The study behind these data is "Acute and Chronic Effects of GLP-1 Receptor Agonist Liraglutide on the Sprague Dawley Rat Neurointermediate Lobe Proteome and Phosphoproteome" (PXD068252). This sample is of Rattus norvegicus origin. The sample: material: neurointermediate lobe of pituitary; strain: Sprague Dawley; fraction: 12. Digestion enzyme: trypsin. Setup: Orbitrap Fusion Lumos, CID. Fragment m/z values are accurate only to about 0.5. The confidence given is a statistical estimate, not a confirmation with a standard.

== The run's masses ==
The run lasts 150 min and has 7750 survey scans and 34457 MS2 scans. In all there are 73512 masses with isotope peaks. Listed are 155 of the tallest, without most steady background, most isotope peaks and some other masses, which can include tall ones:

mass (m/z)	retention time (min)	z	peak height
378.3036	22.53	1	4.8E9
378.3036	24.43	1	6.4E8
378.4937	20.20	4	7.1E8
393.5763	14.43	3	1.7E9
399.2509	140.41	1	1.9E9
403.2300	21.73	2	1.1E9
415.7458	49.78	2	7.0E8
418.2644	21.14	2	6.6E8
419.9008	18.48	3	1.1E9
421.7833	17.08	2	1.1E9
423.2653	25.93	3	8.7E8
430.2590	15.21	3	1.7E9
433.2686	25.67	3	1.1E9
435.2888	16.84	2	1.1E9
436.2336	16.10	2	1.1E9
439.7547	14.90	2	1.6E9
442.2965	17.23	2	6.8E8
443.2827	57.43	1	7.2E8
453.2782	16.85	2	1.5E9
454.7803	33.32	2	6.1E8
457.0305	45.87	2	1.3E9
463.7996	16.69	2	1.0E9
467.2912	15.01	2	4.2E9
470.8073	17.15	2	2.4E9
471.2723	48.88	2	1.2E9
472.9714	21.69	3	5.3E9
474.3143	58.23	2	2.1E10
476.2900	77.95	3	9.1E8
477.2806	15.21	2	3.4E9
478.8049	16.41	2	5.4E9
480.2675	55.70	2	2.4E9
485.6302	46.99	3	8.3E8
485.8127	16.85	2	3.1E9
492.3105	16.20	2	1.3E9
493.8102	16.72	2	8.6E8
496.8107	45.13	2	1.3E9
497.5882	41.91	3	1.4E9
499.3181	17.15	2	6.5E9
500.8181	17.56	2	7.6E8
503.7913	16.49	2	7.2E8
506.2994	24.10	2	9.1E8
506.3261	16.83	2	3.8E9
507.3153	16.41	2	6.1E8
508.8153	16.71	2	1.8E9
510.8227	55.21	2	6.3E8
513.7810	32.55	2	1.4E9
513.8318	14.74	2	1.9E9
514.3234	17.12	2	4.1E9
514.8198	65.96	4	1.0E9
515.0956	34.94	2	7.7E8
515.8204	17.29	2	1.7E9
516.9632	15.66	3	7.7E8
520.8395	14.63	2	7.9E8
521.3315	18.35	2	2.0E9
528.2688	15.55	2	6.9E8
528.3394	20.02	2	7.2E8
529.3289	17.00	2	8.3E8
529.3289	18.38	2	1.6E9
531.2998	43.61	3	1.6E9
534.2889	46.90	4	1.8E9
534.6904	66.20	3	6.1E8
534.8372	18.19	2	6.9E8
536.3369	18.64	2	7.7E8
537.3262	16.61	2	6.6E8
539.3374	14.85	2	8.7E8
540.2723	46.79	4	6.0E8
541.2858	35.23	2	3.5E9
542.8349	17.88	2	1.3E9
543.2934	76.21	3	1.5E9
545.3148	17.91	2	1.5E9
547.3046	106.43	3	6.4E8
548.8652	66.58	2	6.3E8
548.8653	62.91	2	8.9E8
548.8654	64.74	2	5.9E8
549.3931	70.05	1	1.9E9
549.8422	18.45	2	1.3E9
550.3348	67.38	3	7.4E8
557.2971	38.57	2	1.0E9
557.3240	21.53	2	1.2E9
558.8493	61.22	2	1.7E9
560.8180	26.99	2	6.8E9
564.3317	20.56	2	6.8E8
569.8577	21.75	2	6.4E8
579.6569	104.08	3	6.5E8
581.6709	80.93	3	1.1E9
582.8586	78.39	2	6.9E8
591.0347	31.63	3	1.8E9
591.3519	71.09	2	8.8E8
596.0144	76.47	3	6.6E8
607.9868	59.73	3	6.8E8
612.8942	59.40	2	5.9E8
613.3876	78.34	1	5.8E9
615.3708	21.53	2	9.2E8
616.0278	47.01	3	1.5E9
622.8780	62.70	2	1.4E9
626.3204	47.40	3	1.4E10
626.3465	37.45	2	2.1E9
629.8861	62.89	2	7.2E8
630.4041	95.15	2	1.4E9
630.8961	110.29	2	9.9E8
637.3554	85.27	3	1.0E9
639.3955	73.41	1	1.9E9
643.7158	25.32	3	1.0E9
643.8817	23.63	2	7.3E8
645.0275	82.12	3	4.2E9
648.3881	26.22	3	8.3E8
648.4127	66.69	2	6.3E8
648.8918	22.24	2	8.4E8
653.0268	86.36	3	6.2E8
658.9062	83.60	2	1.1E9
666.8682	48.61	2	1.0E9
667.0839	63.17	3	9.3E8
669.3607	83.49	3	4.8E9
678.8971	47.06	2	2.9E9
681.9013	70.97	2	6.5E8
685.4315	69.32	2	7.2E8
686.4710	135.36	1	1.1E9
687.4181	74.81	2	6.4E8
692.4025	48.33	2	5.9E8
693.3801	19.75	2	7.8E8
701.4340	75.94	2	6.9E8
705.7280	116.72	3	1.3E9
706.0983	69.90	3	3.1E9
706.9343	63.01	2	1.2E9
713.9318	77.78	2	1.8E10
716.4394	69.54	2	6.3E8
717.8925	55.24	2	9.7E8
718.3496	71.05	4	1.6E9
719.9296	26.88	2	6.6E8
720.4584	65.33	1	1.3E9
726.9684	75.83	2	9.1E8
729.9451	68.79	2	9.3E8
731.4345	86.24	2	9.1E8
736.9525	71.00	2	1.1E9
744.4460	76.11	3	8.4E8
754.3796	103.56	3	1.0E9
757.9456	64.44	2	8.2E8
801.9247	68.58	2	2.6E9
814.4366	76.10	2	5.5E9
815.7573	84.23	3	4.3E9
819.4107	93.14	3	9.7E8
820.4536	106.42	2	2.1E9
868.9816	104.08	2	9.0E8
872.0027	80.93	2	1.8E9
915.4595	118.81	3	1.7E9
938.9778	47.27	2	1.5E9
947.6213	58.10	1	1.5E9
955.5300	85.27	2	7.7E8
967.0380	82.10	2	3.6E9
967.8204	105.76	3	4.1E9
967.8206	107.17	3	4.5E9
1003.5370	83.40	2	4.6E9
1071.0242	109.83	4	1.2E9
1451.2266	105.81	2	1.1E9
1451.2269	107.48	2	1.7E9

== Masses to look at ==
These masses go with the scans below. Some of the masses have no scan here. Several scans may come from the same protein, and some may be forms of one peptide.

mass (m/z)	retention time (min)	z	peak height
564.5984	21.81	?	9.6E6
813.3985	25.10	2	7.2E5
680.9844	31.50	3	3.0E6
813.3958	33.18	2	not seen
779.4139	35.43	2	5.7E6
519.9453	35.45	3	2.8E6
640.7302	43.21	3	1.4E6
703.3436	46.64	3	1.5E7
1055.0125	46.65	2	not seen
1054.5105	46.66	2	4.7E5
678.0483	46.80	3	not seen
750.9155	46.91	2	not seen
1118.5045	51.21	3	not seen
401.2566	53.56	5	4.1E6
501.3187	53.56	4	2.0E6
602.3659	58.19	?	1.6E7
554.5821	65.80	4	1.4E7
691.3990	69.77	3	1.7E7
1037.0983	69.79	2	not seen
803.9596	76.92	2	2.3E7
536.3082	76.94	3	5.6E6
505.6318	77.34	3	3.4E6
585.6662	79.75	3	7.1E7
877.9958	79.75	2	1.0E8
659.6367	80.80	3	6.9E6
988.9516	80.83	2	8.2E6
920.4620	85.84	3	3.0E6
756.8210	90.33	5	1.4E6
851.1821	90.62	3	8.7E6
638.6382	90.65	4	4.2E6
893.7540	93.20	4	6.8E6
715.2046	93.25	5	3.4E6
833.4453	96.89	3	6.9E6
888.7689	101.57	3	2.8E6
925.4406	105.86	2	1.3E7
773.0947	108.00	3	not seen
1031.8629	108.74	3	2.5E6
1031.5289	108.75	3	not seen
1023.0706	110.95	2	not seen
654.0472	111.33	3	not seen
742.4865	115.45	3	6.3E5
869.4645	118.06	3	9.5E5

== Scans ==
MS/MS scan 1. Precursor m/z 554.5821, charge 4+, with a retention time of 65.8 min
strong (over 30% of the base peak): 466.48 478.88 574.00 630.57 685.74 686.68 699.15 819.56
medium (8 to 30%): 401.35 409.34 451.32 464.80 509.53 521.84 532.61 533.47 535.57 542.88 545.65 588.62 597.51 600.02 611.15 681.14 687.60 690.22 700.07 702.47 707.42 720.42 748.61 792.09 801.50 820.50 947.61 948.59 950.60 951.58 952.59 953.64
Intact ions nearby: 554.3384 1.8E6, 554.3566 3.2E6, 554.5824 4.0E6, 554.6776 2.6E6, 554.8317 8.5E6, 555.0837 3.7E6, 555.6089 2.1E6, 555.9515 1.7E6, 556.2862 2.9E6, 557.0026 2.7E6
Peptide matches: {"[TMTpro]-QSLSVHLEAEK[TMTpro]PLR": 0.99}
From: bMERB domain-containing protein 1 (Bmerb1, Q5FVJ5)
Fragment assignments:
y8^2	630.57
y9^2	699.15
y9^3	466.48
y7^2	574.00
b6^2	478.88
b5	819.56
y6^2	509.53
y11^2	792.09
b4	720.42
b7^2	535.57
b5-H2O	801.50
y4^2	409.34
b8^2	600.02
b4-H2O	702.47
y10^2	748.61
b5 iso1	820.50

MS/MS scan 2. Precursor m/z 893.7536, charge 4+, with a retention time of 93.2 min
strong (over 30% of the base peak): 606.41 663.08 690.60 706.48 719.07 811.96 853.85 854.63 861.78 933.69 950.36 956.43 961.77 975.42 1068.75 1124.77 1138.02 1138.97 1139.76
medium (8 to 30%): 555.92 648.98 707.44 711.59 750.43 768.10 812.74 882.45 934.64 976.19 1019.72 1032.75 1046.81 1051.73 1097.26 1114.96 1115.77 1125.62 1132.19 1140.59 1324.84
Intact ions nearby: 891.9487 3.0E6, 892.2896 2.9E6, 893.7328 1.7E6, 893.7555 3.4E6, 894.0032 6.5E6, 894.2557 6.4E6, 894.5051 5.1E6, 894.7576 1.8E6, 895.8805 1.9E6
Peptide matches: {"[TMTpro]-DK[TMTpro]EETLPLGDGWWGPGSK[TMTpro]PSAK[TMTpro]": 0.99}
From: Epoxide hydrolase 1 (Ephx1, P07687)
Fragment assignments:
y16^2	1124.77
y9^2	719.07
y4	706.48
b6^2	663.08
y12^2	933.69
b10^2	853.85
b18^3	956.43
y8^2	690.60
b13^2	1068.75
y10^2	811.96
b12^2	975.42
b5^2	606.41
b14^2	1097.26
y14^2	1019.72
b8^2	768.10
y21^3	1051.73
y4 iso1	707.44
b6	1324.84
b4^2	555.92
y16^3	750.43
b11^2	882.45
b7^2	711.59

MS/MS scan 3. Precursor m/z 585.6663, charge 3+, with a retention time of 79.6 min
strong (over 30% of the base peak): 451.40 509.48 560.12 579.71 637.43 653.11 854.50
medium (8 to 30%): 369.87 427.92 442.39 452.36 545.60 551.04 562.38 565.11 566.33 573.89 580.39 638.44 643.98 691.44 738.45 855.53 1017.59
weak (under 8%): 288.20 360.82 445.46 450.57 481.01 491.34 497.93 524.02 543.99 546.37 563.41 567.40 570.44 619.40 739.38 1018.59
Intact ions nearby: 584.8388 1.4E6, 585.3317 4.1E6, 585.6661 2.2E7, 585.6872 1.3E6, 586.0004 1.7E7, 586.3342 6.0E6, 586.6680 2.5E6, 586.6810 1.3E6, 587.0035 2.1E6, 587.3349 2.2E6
Peptide matches: {"[TMTpro]-SVSLYYTGEK[TMTpro]": 0.99}
From: Nucleolin (Ncl, P13383)
Fragment assignments:
b7^2	560.12
y1 or y5^2	451.40
b6^2	509.48
y3	637.43
b9^2	653.11
b5	854.50
parent-H2O^3	579.71
y2	580.39
b7-H2O^2	551.04
y4	738.45
b9-H2O^2	643.98
y5-H2O^2	442.39
b6	1017.59
b5^2	427.92
b5 iso1	855.53
b4	691.44
y4^2	369.87
y3 iso1	638.44
y2-H2O	562.38
b6 iso1	1018.59
y3-H2O	619.40
y4 iso1	739.38
b2	491.34

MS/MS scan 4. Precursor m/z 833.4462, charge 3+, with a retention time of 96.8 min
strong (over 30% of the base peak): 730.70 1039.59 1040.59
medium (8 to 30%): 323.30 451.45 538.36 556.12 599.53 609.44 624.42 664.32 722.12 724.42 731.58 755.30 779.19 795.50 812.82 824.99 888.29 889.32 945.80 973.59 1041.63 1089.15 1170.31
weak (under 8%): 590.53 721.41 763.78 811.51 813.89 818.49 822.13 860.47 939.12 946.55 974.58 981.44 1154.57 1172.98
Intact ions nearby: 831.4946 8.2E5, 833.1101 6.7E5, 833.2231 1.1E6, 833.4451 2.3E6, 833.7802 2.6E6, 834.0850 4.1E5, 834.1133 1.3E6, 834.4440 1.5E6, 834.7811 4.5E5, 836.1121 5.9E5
Peptide matches: no reliable match

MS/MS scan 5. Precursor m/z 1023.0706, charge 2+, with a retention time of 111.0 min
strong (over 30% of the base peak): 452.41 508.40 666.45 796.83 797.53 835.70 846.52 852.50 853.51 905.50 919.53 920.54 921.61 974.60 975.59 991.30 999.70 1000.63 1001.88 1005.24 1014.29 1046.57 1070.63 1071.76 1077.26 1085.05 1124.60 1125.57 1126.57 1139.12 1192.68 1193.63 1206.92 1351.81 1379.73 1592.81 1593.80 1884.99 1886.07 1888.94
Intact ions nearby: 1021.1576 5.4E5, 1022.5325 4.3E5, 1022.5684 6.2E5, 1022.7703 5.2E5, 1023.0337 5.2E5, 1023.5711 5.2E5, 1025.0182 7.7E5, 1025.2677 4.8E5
Peptide matches: {"[TMTpro]-WNQLQAFWGTGK[TMTpro] with an M+1 precursor": 0.95}
From: Nuclear pore complex protein Nup54 (Nup54, P70582)
Fragment assignments:
b11	1593.80
y4	666.45
y5	852.50
b5	974.60
y6	999.70
b7	1192.68
b5 iso1	975.59
b4	846.52
y2	508.40
y7	1070.63

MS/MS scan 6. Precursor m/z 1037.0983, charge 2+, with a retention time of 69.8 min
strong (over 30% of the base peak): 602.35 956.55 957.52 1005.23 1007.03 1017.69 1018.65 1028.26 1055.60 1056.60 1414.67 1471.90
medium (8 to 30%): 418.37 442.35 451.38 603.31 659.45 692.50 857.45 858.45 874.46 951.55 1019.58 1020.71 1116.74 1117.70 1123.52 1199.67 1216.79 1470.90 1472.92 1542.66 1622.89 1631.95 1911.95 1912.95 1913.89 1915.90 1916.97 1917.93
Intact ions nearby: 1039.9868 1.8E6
Peptide matches: {"[TMTpro]-HC[Carbamidomethyl]PSAVVPVELQK[TMTpro] with an M+1 precursor": 0.95}
From: Family with sequence similarity 120 member A (Fam120a, D4AB03)
Fragment assignments:
y6	1017.69
b7	1055.60
b6	956.55
b2	602.35
b1	442.35
y1	451.38
y7	1116.74
y11	1470.90
y3	692.50
b5	857.45
b2 iso1	603.31

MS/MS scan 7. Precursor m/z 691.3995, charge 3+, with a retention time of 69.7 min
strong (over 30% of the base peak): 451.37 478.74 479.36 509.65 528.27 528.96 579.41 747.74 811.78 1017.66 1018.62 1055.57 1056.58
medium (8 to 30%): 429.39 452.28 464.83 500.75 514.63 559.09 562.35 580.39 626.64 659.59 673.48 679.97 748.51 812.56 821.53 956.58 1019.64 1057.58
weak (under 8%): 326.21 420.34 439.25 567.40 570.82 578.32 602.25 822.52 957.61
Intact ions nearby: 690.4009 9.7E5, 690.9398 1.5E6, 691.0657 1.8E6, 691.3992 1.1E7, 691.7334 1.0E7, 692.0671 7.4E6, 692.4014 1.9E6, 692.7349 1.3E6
Peptide matches: {"[TMTpro]-HC[Carbamidomethyl]PSAVVPVELQK[TMTpro]": 0.99}
From: Family with sequence similarity 120 member A (Fam120a, D4AB03)
Fragment assignments:
y6^2	509.65
y6	1017.66
b7^2	528.27
y6 iso1	1018.62
b6^2	478.74
b7	1055.57
b11^2	747.74
b12^2	811.78
y1	451.37
y2	579.41
b5^2	429.39
b9^2	626.64
y2 iso1	580.39
y4	821.53
y7^2	559.09
y1 iso1	452.28
b6	956.58
y2-NH3	562.35
y4 iso1	822.52
b6 iso1	957.61
b2	602.25

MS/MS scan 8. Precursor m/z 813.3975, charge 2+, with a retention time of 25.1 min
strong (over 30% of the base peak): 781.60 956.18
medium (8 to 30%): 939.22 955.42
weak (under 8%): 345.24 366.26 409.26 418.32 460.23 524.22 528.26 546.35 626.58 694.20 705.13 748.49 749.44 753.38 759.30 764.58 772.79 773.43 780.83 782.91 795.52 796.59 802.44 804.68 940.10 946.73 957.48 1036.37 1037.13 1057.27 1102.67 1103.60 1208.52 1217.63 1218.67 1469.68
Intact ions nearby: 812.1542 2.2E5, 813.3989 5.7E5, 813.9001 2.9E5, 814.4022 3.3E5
Peptide matches: {"[TMTpro]-IQANQQDDSM[Oxidation]R": 0.90}
From: Lipolysis-stimulated lipoprotein receptor (Lsr, Q9WU74)
Fragment assignments:
b8	1217.63
b7	1102.67
b1	418.32
y4	524.22
b7 iso1	1103.60
b2	546.35
b8 iso1	1218.67

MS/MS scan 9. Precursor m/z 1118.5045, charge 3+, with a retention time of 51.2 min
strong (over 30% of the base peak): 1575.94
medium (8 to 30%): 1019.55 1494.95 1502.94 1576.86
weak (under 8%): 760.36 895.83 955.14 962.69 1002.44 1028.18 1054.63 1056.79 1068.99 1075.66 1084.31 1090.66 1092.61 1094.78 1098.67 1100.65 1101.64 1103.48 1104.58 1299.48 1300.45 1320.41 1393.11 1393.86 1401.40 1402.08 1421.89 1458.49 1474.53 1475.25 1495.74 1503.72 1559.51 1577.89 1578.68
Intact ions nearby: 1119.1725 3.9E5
Peptide matches: {"[TMTpro]-DYERSYHQAYEPDYEGRYSPSYDR with an M+3 precursor": 0.55, "[TMTpro]-C[Carbamidomethyl]QSPLEELC[Carbamidomethyl]PPSFC[Carbamidomethyl]SNGGHC[Carbamidomethyl]SVQVSGR": 0.15, "[TMTpro]-DYERSYHQ[Deamidated]AYEPDYEGRYSPSYDR with an M+2 precursor": 0.05}
From: Tight junction protein 2 (Tjp2, A0ABK0LFN1), if the peptide is right
Fragment assignments for the first candidate:
a6	1090.66

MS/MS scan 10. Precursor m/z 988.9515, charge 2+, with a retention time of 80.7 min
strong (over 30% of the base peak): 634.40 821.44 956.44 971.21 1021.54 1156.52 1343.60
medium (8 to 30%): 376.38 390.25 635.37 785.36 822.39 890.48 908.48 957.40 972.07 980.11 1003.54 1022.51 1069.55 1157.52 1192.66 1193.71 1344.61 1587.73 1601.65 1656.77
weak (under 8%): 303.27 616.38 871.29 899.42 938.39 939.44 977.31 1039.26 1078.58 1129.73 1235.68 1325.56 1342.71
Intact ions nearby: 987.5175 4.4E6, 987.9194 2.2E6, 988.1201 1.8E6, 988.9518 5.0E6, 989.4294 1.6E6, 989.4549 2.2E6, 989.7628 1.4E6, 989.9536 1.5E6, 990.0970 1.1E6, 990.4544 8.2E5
Peptide matches: {"[TMTpro]-AGSDGESIGNC[Trioxidation]PFSQR": 0.90}
From: Chloride intracellular channel protein 6 (Clic6, Q811Q2) (or a close relative)
Fragment assignments:
y8	956.44
b8	1021.54
y5	634.40
b6	821.44
y10	1156.52
b11	1343.60
y8 iso1	957.40
b8-H2O	1003.54
b10	1192.66
b7	908.48
y6	785.36
b8 iso1	1022.51
b4	635.37
y9	1069.55
y3	390.25
y10 iso1	1157.52
b13	1587.73
parent-H2O^2	980.11
b11 iso1	1344.61
y15	1601.65
b1	376.38
b6 iso1	822.39
b7-H2O	890.48
b14-H2O	1656.77
b10 iso1	1193.71
y8-NH3	939.44
y2	303.27
y5-H2O	616.38
y8-H2O	938.39
b9	1078.58
y12	1342.71
y7	899.42

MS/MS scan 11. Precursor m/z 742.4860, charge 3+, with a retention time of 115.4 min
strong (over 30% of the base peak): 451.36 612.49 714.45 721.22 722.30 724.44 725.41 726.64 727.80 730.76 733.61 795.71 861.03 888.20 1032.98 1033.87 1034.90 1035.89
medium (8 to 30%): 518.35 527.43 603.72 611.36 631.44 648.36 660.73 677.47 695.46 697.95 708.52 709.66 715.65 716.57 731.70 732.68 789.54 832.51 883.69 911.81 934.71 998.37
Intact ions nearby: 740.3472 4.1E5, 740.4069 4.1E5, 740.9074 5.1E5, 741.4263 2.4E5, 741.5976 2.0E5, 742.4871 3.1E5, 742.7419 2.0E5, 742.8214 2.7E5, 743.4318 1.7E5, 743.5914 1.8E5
Peptide matches: {"[TMTpro]-VNLLSVLEAVK[TMTpro]K[TMTpro]": 0.99}
From: Peroxiredoxin-like 2A (Prxl2a, Q6AXX6)
Fragment assignments:
y1	451.36
b11^2	888.20
y6^2	648.36
y11^2	911.81
y8-H2O^2	732.68
y4^2	527.43
b3	631.44
y2	883.69
y7^2	697.95
b2	518.35

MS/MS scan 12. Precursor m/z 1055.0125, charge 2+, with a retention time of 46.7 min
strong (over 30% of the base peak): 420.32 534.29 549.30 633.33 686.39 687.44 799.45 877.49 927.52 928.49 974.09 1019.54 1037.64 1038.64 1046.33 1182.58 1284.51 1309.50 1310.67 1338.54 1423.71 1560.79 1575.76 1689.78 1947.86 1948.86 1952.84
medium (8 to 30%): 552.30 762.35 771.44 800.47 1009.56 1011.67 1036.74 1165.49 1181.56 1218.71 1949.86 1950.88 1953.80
Peptide matches: {"[TMTpro]-DEHLQQYQ[Deamidated]EVC[Carbamidomethyl]AQR": 0.80}
From: peptidylprolyl isomerase (Fkbp15, A0A8I6A7U0), if the peptide is right
Fragment assignments:
parent-H2O^2	1046.33
b1	420.32
b6-H2O	1037.64
y13	1689.78
y11	1423.71
y10	1310.67
y12	1560.79
b4	799.45
b5	927.52
b3	686.39
y9	1182.58
b2	549.30
y5	633.33
y4	534.29
b10	1575.76
b6-H2O iso1	1038.64
b4 iso1	800.47
y9-NH3	1165.49
y6	762.35
b7	1218.71
a4	771.44

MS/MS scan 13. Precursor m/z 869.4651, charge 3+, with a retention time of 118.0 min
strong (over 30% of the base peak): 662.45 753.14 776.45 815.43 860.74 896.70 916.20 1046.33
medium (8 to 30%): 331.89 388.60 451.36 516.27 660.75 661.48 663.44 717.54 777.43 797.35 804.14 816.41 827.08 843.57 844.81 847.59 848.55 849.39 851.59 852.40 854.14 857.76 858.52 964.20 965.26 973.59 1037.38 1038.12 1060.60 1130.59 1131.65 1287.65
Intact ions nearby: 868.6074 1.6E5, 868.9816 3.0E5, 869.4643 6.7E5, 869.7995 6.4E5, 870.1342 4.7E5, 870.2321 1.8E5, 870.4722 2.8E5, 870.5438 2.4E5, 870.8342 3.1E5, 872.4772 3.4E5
Peptide matches: {"IEGSEPTTPFNLFIGNLNPNK[TMTpro]": 0.90}
From: Nucleolin (Ncl, P13383)
Fragment assignments:
y3	662.45
b17^2	916.20
y13^2	896.70
y16^2	1046.33
y4	776.45
b8	815.43
y3 iso1	663.44
y1	451.36
b8-H2O	797.35
b5	516.27
y3^2	331.89
b18-H2O^2	964.20
b8 iso1	816.41
y4 iso1	777.43
y7	1060.60
b13^2 or y10^2	717.54

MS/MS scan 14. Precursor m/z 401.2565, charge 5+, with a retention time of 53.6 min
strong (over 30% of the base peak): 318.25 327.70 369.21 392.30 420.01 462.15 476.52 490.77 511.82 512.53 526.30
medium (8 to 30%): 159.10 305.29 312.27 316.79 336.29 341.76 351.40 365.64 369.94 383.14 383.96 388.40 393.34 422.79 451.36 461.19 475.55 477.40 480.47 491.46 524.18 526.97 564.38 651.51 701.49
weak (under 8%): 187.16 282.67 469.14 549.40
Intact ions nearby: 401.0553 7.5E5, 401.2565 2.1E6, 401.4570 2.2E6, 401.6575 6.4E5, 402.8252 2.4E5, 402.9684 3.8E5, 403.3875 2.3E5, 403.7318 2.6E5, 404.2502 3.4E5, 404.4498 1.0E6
Peptide matches: {"[TMTpro]-K[TMTpro]GWALHHLK[TMTpro]": 0.99}
From: Protein disulfide isomerase Creld1 (Creld1, Q4V7F2)
Fragment assignments:
y5^3	318.25
y5^2	476.52
y6^2	511.82
y4^2	420.01
b3^2	490.77
b4^2	526.30
b1^2	369.21
y3^2	351.40
y1	451.36
y6^3	341.76
b7^3	480.47
y2	564.38
imm(W)	159.10
b6^2	651.51
y3	701.49
y8^3	422.79
y2^2	282.67

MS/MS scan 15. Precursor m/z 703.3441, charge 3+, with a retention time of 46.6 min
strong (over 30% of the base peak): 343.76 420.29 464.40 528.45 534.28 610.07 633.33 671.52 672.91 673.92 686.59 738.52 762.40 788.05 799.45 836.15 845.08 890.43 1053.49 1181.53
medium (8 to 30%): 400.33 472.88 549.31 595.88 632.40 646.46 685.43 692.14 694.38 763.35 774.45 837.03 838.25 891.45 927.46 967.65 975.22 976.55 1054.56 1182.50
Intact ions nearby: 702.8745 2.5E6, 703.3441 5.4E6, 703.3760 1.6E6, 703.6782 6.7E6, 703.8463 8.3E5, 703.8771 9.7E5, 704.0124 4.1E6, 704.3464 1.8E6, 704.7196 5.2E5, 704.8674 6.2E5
Peptide matches: {"[TMTpro]-DEHLQQYQEVC[Carbamidomethyl]AQR": 0.99}
From: peptidylprolyl isomerase (Fkbp15, A0A8I6A7U0)
Fragment assignments:
b6^2	528.45
b1	420.29
b5^2	464.40
y7	890.43
y8	1053.49
b9^2	738.52
y13^2	845.08
b7^2	610.07
y6	762.40
y4	534.28
y5	633.33
b4	799.45
y9	1181.53
b10^2	788.05
b3^2	343.76
y8 iso1	1054.56
y7 iso1	891.45
b2	549.31
y10-H2O^2	646.46
y9 iso1	1182.50
b4^2	400.33
b5	927.46
b13^2	967.65
y6 iso1	763.35

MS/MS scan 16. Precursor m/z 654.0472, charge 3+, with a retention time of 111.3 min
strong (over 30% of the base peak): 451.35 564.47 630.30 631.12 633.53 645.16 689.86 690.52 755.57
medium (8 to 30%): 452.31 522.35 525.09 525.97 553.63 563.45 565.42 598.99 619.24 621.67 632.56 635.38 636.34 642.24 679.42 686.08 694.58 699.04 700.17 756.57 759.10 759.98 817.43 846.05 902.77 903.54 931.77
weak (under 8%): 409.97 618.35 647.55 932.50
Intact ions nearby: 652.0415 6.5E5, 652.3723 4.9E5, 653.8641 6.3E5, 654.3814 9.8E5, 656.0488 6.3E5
Peptide matches: {"[TMTpro]-TLC[Carbamidomethyl]PLC[Carbamidomethyl]FSILK[TMTpro]": 0.90}
From: Activity-dependent neuroprotector homeobox protein (Adnp, Q9JKL8)
Fragment assignments:
y2	564.47
b9-H2O^2	689.86
y1	451.35
b10^2	755.57
b8-H2O^2	633.53
b8^2	642.24
b9^2	699.04
b7^2	598.99
y2 iso1	565.42
y1 iso1	452.31
b3	679.42

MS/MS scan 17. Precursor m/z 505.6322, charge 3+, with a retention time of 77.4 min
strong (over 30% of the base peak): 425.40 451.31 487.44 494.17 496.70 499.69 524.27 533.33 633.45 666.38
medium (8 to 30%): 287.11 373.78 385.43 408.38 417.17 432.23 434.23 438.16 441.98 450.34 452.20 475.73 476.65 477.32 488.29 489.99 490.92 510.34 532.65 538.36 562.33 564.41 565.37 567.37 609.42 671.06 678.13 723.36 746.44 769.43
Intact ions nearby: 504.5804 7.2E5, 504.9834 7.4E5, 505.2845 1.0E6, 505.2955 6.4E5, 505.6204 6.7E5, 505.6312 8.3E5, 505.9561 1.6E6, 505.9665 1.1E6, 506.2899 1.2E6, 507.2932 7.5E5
Peptide matches: {"[TMTpro]-SGLALC[Carbamidomethyl]AIIHR": 0.99}
From: F-actin monooxygenase (Mical3, A0A8I6A4K7)
Fragment assignments:
b4	633.45
y3	425.40
parent-H2O^3	499.69
y5	609.42
y6	769.43
b5	746.44
y8^2	477.32
y7^2	441.98
y4	538.36
b10^2	671.06
b5^2	373.78
b3 or y10^2	562.33
y6^2	385.43

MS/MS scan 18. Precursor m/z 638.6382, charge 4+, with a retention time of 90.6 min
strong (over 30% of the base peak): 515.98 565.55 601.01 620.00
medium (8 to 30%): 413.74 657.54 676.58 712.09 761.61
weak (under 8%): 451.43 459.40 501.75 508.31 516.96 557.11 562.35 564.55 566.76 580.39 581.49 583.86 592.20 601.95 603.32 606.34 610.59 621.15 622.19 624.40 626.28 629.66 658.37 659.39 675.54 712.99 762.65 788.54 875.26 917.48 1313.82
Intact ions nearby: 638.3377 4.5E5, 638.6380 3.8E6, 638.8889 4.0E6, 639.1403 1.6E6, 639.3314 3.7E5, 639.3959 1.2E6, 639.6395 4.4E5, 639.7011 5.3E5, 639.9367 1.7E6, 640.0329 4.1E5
Peptide matches: {"[TMTpro]-QELQNLVAIPEK[TMTpro]EK[TMTpro]": 0.99}
From: bMERB domain-containing protein 1 (Bmerb1, Q5FVJ5)
Fragment assignments:
y5^2	620.00
b8^2	601.01
b6^2	515.98
b7^2	565.55
y7^2	712.09
y8^2 or b11-H2O^2	761.61
b9^2 or b3-H2O	657.54
y6^2	676.58
y1	451.43
b5^2	459.40
y8^3	508.31
y10^3	583.86
b3	675.54
y2	580.39
y10^2	875.26
b9	1313.82

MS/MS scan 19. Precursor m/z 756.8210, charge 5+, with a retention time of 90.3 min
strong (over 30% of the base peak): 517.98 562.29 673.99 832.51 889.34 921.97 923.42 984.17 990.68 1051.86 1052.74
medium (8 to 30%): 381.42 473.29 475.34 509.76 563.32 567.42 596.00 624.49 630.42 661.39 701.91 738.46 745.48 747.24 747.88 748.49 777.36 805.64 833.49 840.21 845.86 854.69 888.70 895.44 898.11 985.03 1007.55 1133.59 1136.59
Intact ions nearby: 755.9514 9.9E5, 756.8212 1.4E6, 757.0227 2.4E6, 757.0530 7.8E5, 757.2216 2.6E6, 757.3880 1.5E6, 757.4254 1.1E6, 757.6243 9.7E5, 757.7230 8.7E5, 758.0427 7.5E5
Peptide matches: {"[TMTpro]-AQQEAWVEK[TMTpro]PSFGK[TMTpro]PLEEHLMISGR": 0.90}
From: Rho GTPase-activating protein 44 (Arhgap44, F1LQX4)
Fragment assignments:
y16^2	1051.86
b5	832.51
y19^3	921.97
b10^2 or y18^3	888.70
b9^2	840.21
y17^3	845.86
b5 iso1	833.49
y21^3	1007.55

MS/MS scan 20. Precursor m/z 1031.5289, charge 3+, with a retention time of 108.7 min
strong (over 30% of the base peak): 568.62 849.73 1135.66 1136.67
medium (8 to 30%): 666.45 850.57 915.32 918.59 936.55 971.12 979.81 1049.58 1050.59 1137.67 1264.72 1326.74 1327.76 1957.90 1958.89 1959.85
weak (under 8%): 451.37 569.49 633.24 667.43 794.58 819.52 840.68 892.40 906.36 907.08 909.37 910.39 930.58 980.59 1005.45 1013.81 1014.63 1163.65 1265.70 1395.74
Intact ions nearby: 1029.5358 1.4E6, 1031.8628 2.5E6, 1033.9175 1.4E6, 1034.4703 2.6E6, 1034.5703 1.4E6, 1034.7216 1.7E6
Peptide matches: {"[TMTpro]-LGC[Carbamidomethyl]SDVINYSGNLMEPPFQSQK[TMTpro]": 0.99}
From: Thioredoxin domain-containing protein 9 (Txndc9, Q8K581)
Fragment assignments:
y7^2	568.62
y7	1135.66
b13^2	849.73
y7 iso1	1136.67
b6-H2O	918.59
b7	1049.58
b15	1957.90
b15^2	979.81
b9	1326.74
b7 iso1	1050.59
y3	666.45
b9 iso1	1327.76
y8	1264.72
b14^2	915.32
b6	936.55
y8 iso1	1265.70
b8	1163.65
y4	794.58
y3 iso1	667.43
b5-H2O	819.52
y1	451.37

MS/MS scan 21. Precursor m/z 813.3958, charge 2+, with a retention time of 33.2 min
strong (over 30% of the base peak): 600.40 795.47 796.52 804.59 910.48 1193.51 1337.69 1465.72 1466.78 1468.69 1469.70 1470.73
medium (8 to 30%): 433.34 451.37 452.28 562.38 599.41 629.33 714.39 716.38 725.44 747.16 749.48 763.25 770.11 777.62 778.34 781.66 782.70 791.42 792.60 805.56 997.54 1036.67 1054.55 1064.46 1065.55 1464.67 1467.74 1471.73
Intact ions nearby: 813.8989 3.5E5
Peptide matches: {"[TMTpro]-QESGGFSGPGENR": 0.99}
From: EWS RNA-binding protein 1 (Ewsr1, A0A140UHY3)
Fragment assignments:
parent-H2O^2	804.59
b6	910.48
b11	1337.69
y12	1193.51
y11	1064.46
b8	1054.55
b1	433.34
b2	562.38
y7	716.38
y6	629.33
b7	997.54
y11 iso1	1065.55

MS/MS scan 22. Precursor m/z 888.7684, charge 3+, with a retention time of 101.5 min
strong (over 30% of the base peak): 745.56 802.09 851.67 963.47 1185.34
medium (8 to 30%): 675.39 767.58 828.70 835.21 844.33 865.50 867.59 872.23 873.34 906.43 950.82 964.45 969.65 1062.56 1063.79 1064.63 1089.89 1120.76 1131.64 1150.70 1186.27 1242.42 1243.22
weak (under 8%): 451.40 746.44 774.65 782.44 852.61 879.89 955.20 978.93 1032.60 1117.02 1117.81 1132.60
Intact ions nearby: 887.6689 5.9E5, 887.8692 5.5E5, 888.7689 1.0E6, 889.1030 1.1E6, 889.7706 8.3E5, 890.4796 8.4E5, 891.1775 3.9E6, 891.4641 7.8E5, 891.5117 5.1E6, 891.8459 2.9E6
Peptide matches: {"[TMTpro]-QLGDNEAVTQEIVGC[Carbamidomethyl]AHLENY": 0.99}
From: Vacuolar protein sorting-associated protein VTA1 homolog (Vta1, A6JP73)
Fragment assignments:
b19^2	1185.34
b13^2	851.67
b12^2	802.09
b11^2	745.56
y8	963.47
b8	1131.64
y9	1062.56
b18^2	1120.76
y8 iso1	964.45
b20^2	1242.42
y7	906.43
y13^2	767.58
y5	675.39
b8 iso1	1132.60
y20^2	1117.02
b14^2	879.89
b7	1032.60

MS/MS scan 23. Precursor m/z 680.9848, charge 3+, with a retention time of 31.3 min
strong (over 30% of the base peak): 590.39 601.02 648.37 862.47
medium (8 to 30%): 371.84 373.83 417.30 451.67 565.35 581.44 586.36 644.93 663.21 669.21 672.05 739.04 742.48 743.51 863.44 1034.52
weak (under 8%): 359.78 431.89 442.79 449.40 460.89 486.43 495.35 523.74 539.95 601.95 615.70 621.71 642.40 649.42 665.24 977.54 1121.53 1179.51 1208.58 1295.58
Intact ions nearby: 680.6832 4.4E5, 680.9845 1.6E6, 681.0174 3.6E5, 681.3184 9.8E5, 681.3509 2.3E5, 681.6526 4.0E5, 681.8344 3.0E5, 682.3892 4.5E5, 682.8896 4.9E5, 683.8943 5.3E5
Peptide matches: {"[TMTpro]-GSHC[Carbamidomethyl]SSSGDPAEYNLR": 0.99}
From: Prelamin-A/C (Lmna, P48679)
Fragment assignments:
b9^2	590.39
y7	862.47
y12^2	648.37
y7 iso1	863.44
b3	586.36
b9-H2O^2	581.44
b4^2	373.83
y9	1034.52
b5^2	417.30
y4	565.35
b12^2	739.04
y10	1121.53
b8-H2O^2	523.74
y7^2	431.89
y8	977.54
b9	1179.51
y11	1208.58
y12	1295.58
b11-H2O^2	665.24
b6^2	460.89
b2	449.40

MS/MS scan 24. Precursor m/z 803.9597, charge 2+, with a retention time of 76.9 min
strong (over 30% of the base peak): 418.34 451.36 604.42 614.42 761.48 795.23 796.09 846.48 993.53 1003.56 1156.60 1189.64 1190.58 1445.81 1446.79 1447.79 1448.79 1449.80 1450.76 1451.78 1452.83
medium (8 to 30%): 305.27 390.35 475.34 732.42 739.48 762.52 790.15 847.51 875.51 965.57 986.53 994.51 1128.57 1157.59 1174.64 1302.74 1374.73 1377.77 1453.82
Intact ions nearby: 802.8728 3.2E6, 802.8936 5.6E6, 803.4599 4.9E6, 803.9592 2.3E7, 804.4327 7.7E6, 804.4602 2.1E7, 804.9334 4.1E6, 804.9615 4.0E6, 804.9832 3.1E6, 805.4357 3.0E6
Peptide matches: {"[TMTpro]-LGEQNFYK[TMTpro]": 0.99}
From: Collagen alpha-2(VI) chain (Col6a2, A6JKC0)
Fragment assignments:
parent-H2O^2	795.23
y7	1189.64
b1	418.34
y2	614.42
b7	1156.60
b6	993.53
b5	846.48
y1	451.36
b3	604.42
y7 iso1	1190.58
y5	1003.56
y3	761.48
y4	875.51
b4	732.42
b7 iso1	1157.59
y5-NH3	986.53
a1	390.35
b2	475.34
b5 iso1	847.51
a6	965.57
b6 iso1	994.51
a7	1128.57

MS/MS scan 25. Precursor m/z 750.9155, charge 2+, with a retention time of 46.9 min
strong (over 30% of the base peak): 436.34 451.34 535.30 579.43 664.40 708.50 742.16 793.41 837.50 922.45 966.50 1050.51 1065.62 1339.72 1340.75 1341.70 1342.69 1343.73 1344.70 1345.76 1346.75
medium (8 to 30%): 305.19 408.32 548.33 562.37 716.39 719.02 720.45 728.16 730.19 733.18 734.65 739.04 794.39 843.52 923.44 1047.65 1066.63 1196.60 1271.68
Peptide matches: {"[TMTpro]-MVEEEQK[TMTpro]": 0.99}
From: Pericentriolar material 1 (Pcm1, A0A8I5ZUW5)
Fragment assignments:
parent-H2O^2	742.16
y6	1065.62
y5	966.50
b1	436.34
b5	922.45
b3	664.40
y4	837.50
y1	451.34
b6	1050.51
y3	708.50
b4	793.41
b2	535.30
y2	579.43
b5 iso1	923.44
y6-H2O	1047.65
y6 iso1	1066.63
y2-NH3	562.37
b4 iso1	794.39
a1	408.32

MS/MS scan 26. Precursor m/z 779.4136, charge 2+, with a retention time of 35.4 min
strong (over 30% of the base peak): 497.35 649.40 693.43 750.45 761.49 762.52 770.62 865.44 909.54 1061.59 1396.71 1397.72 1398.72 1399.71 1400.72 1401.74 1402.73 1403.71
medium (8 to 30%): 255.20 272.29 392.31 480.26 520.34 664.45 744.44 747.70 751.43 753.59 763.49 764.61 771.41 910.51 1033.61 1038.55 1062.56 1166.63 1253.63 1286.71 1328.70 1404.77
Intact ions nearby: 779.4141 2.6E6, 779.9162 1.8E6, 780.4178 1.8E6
Peptide matches: {"[TMTpro]-SQEESPVPQPR": 0.99}
From: Tight junction protein 2 (Tjp2, A0ABK0LFN1)
Fragment assignments:
b7	1061.59
parent-H2O^2	770.62
y4	497.35
b3	649.40
y8	909.54
b5	865.44
y6	693.43
a4	750.45
b4-NH3	761.49
b7 iso1	1062.56
b9	1286.71
y10	1166.63
y9	1038.55
b1	392.31
y4-NH3	480.26
a7	1033.61
y2-NH3	255.20
b2	520.34
y8 iso1	910.51
y2	272.29

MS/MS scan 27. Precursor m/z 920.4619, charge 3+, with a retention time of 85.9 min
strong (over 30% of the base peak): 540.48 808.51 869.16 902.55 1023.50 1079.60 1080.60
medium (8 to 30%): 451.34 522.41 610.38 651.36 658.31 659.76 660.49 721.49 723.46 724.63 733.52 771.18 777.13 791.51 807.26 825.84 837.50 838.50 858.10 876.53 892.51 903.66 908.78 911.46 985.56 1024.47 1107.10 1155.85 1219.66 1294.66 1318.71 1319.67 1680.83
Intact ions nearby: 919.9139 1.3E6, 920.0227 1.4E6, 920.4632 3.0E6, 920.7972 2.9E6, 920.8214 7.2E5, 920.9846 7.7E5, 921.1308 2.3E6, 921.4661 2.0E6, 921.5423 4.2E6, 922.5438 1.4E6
Peptide matches: {"[TMTpro]-EASDMGQPVVFSQPESDEAK[TMTpro]": 0.90}
From: NUBP iron-sulfur cluster assembly factor like (Nubpl, A0A8I6ARC8)
Fragment assignments:
y7	1079.60
b7	1023.50
y13^2	869.16
y7 iso1	1080.60
y7^2	540.48
b10^2	659.76
b11^2	733.52
y1	451.34
b7 iso1	1024.47
b10	1318.71
b9	1219.66
b9^2	610.38
y2	522.41
b5	838.50
b13	1680.83
y10^2	721.49
b10 iso1	1319.67
y11^2	771.18
b12^2	777.13
y3	651.36
y9	1294.66

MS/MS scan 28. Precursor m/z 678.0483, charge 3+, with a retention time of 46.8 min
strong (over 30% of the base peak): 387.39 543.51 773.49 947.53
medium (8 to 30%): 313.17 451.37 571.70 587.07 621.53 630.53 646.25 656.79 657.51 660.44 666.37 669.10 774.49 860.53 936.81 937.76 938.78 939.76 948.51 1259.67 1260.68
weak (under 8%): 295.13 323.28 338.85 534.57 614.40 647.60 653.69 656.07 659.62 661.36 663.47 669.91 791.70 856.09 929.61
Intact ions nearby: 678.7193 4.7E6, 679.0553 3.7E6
Peptide matches: {"[TMTpro]-GPSQVSSPSQPPQK[TMTpro]": 0.90}
From: F-actin monooxygenase (Mical3, A0A8I6A4K7)
Fragment assignments:
y4^2 or b5^2	387.39
y4 or b5	773.49
b7	947.53
y7^2	543.51
y9 or b10	1259.67
b7 iso1	948.51
y1	451.37
y9^2 or b10^2	630.53
b10-H2O^2 or y9-H2O^2	621.53
y8^2	587.07
b6	860.53
y3^2	338.85
b7-H2O	929.61
y7-H2O^2	534.57
b13^2	791.70

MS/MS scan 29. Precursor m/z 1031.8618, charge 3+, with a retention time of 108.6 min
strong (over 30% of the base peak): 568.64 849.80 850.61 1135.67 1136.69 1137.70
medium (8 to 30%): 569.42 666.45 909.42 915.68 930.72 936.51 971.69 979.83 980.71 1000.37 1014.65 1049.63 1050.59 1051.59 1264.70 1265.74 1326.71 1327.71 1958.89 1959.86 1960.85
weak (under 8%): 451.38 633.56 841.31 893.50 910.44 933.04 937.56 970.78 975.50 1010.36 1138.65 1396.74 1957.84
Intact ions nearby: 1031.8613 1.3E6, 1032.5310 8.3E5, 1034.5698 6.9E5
Peptide matches: {"[TMTpro]-LGC[Carbamidomethyl]SDVINYSGNLMEPPFQSQK[TMTpro] with an M+1 precursor": 0.65, "[TMTpro]-LGC[Carbamidomethyl]SDVIN[Deamidated]YSGNLMEPPFQSQK[TMTpro]": 0.10, "[TMTpro]-LGC[Carbamidomethyl]SDVINYSGN[Deamidated]LMEPPFQSQK[TMTpro]": 0.10}
From: Thioredoxin domain-containing protein 9 (Txndc9, Q8K581)
Fragment assignments for the first candidate:
y7^2	568.64
y7	1135.67
b13^2	849.80
b7	1049.63
b7 iso1	1050.59
y3	666.45
b15^2	979.83
y8	1264.70
y8 iso1	1265.74
b9	1326.71
b6	936.51
b10-NH3	1396.74
b15	1957.84
b15-H2O^2	970.78
y1	451.38
b6 iso1	937.56

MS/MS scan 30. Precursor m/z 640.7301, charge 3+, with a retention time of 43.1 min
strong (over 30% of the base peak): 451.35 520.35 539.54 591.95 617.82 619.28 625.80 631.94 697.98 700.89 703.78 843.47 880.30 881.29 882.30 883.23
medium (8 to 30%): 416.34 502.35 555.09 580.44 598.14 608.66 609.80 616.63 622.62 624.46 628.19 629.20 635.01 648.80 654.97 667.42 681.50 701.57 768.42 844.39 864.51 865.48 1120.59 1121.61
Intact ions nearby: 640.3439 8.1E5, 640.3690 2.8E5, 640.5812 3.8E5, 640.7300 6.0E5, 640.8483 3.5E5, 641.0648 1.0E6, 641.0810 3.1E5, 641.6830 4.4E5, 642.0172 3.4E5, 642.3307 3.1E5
Peptide matches: {"[TMTpro]-SQPPEPPK[TMTpro]K[TMTpro]": 0.95}
From: G protein-coupled receptor kinase 5 (Grk5, Q62833)
Fragment assignments:
y4^2	539.54
y1	451.35
b5	843.47
y7^2	700.89
b2	520.35
b2-H2O	502.35
parent-H2O^3	635.01
b5 iso1	844.39

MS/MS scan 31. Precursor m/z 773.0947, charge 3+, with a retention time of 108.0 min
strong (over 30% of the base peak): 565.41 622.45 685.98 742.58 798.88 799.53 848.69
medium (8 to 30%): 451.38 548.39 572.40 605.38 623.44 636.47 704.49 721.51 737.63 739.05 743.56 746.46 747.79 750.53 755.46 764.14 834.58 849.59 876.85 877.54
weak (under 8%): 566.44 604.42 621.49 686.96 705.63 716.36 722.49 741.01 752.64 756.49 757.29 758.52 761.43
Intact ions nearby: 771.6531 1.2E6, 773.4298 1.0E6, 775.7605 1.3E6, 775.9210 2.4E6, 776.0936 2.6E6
Peptide matches: {"[TMTpro]-TYSWDN[Deamidated]AQVILVGNK[TMTpro]": 0.85}
From: Ras-related protein Rab-3B (Rab3b, Q63941) (or a close relative)
Fragment assignments:
b10^2	742.58
b12^2	848.69
y3	622.45
b9^2	685.98
b11^2	798.88
y2	565.41
y4	721.51
y1	451.38
y3-NH3	605.38
b7^2	572.40
y5	834.58
y2-NH3	548.39
b8^2	636.47
y4-NH3	704.49
y3-H2O	604.42
y4 iso1	722.49
y2 iso1	566.44

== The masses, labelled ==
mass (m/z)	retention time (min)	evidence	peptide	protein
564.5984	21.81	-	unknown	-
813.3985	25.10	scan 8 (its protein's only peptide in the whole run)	[TMTpro]-IQANQQDDSM[Oxidation]R	Lsr (rests on one peptide)
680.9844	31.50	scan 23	[TMTpro]-GSHC[Carbamidomethyl]SSSGDPAEYNLR	Lmna
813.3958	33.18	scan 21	[TMTpro]-QESGGFSGPGENR	Ewsr1
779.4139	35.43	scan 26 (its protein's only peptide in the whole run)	[TMTpro]-SQEESPVPQPR	Tjp2 (rests on one peptide)
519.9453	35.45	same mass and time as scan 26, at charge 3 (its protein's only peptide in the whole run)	[TMTpro]-SQEESPVPQPR	Tjp2 (rests on one peptide)
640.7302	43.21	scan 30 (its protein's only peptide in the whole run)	[TMTpro]-SQPPEPPK[TMTpro]K[TMTpro]	Grk5 (rests on one peptide)
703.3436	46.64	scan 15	[TMTpro]-DEHLQQYQEVC[Carbamidomethyl]AQR	Fkbp15
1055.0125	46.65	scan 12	[TMTpro]-DEHLQQYQ[Deamidated]EVC[Carbamidomethyl]AQR (uncertain)	Fkbp15, if the peptide is right
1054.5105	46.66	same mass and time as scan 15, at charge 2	[TMTpro]-DEHLQQYQEVC[Carbamidomethyl]AQR	Fkbp15
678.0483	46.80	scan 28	[TMTpro]-GPSQVSSPSQPPQK[TMTpro]	Mical3
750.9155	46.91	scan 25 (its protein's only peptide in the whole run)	[TMTpro]-MVEEEQK[TMTpro]	Pcm1 (rests on one peptide)
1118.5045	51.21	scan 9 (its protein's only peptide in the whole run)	[TMTpro]-DYERSYHQAYEPDYEGRYSPSYDR with an M+3 precursor (uncertain)	Tjp2, if the peptide is right (rests on one peptide)
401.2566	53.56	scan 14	[TMTpro]-K[TMTpro]GWALHHLK[TMTpro]	Creld1
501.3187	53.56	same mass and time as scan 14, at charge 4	[TMTpro]-K[TMTpro]GWALHHLK[TMTpro]	Creld1
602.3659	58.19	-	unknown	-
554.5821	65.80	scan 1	[TMTpro]-QSLSVHLEAEK[TMTpro]PLR	Bmerb1
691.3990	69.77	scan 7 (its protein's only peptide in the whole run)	[TMTpro]-HC[Carbamidomethyl]PSAVVPVELQK[TMTpro]	Fam120a (rests on one peptide)
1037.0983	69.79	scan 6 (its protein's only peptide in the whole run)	[TMTpro]-HC[Carbamidomethyl]PSAVVPVELQK[TMTpro] with an M+1 precursor	Fam120a (rests on one peptide)
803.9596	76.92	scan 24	[TMTpro]-LGEQNFYK[TMTpro]	Col6a2
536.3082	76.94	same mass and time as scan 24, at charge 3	[TMTpro]-LGEQNFYK[TMTpro]	Col6a2
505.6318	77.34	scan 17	[TMTpro]-SGLALC[Carbamidomethyl]AIIHR	Mical3
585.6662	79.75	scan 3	[TMTpro]-SVSLYYTGEK[TMTpro]	Ncl
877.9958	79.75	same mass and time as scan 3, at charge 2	[TMTpro]-SVSLYYTGEK[TMTpro]	Ncl
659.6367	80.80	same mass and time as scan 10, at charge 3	[TMTpro]-AGSDGESIGNC[Trioxidation]PFSQR	Clic6 (or a close relative)
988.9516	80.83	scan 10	[TMTpro]-AGSDGESIGNC[Trioxidation]PFSQR	Clic6 (or a close relative)
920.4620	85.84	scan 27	[TMTpro]-EASDMGQPVVFSQPESDEAK[TMTpro]	Nubpl
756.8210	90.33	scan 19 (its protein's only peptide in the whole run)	[TMTpro]-AQQEAWVEK[TMTpro]PSFGK[TMTpro]PLEEHLMISGR	Arhgap44 (rests on one peptide)
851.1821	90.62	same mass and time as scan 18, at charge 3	[TMTpro]-QELQNLVAIPEK[TMTpro]EK[TMTpro]	Bmerb1
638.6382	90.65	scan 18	[TMTpro]-QELQNLVAIPEK[TMTpro]EK[TMTpro]	Bmerb1
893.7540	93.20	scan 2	[TMTpro]-DK[TMTpro]EETLPLGDGWWGPGSK[TMTpro]PSAK[TMTpro]	Ephx1
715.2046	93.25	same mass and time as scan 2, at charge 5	[TMTpro]-DK[TMTpro]EETLPLGDGWWGPGSK[TMTpro]PSAK[TMTpro]	Ephx1
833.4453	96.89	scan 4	unknown	-
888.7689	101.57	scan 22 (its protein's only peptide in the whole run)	[TMTpro]-QLGDNEAVTQEIVGC[Carbamidomethyl]AHLENY	Vta1 (rests on one peptide)
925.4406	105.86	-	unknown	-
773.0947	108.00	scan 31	[TMTpro]-TYSWDN[Deamidated]AQVILVGNK[TMTpro]	Rab3b (or a close relative)
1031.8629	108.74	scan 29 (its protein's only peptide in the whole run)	[TMTpro]-LGC[Carbamidomethyl]SDVINYSGNLMEPPFQSQK[TMTpro] with an M+1 precursor (modification uncertain)	Txndc9 (rests on one peptide)
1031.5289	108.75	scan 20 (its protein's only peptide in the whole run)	[TMTpro]-LGC[Carbamidomethyl]SDVINYSGNLMEPPFQSQK[TMTpro]	Txndc9 (rests on one peptide)
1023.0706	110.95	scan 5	[TMTpro]-WNQLQAFWGTGK[TMTpro] with an M+1 precursor	Nup54
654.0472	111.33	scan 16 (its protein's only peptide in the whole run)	[TMTpro]-TLC[Carbamidomethyl]PLC[Carbamidomethyl]FSILK[TMTpro]	Adnp (rests on one peptide)
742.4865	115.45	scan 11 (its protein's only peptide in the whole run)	[TMTpro]-VNLLSVLEAVK[TMTpro]K[TMTpro]	Prxl2a (rests on one peptide)
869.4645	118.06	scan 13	IEGSEPTTPFNLFIGNLNPNK[TMTpro]	Ncl

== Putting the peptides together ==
- Scans 1 and 18: 2 peptides of bMERB domain-containing protein 1 (Bmerb1, Q5FVJ5). These scans cover residues 5-18 and 91-104 of its 203 residues.
- Scans 3 and 13: 2 peptides of Nucleolin (Ncl, P13383). These scans cover residues 302-322 and 462-471 of its 713 residues.
- Scans 17 and 28: 2 peptides of F-actin monooxygenase (Mical3, A0A8I6A4K7). These scans cover residues 549-559 and 1349-1362 of its 2200 residues.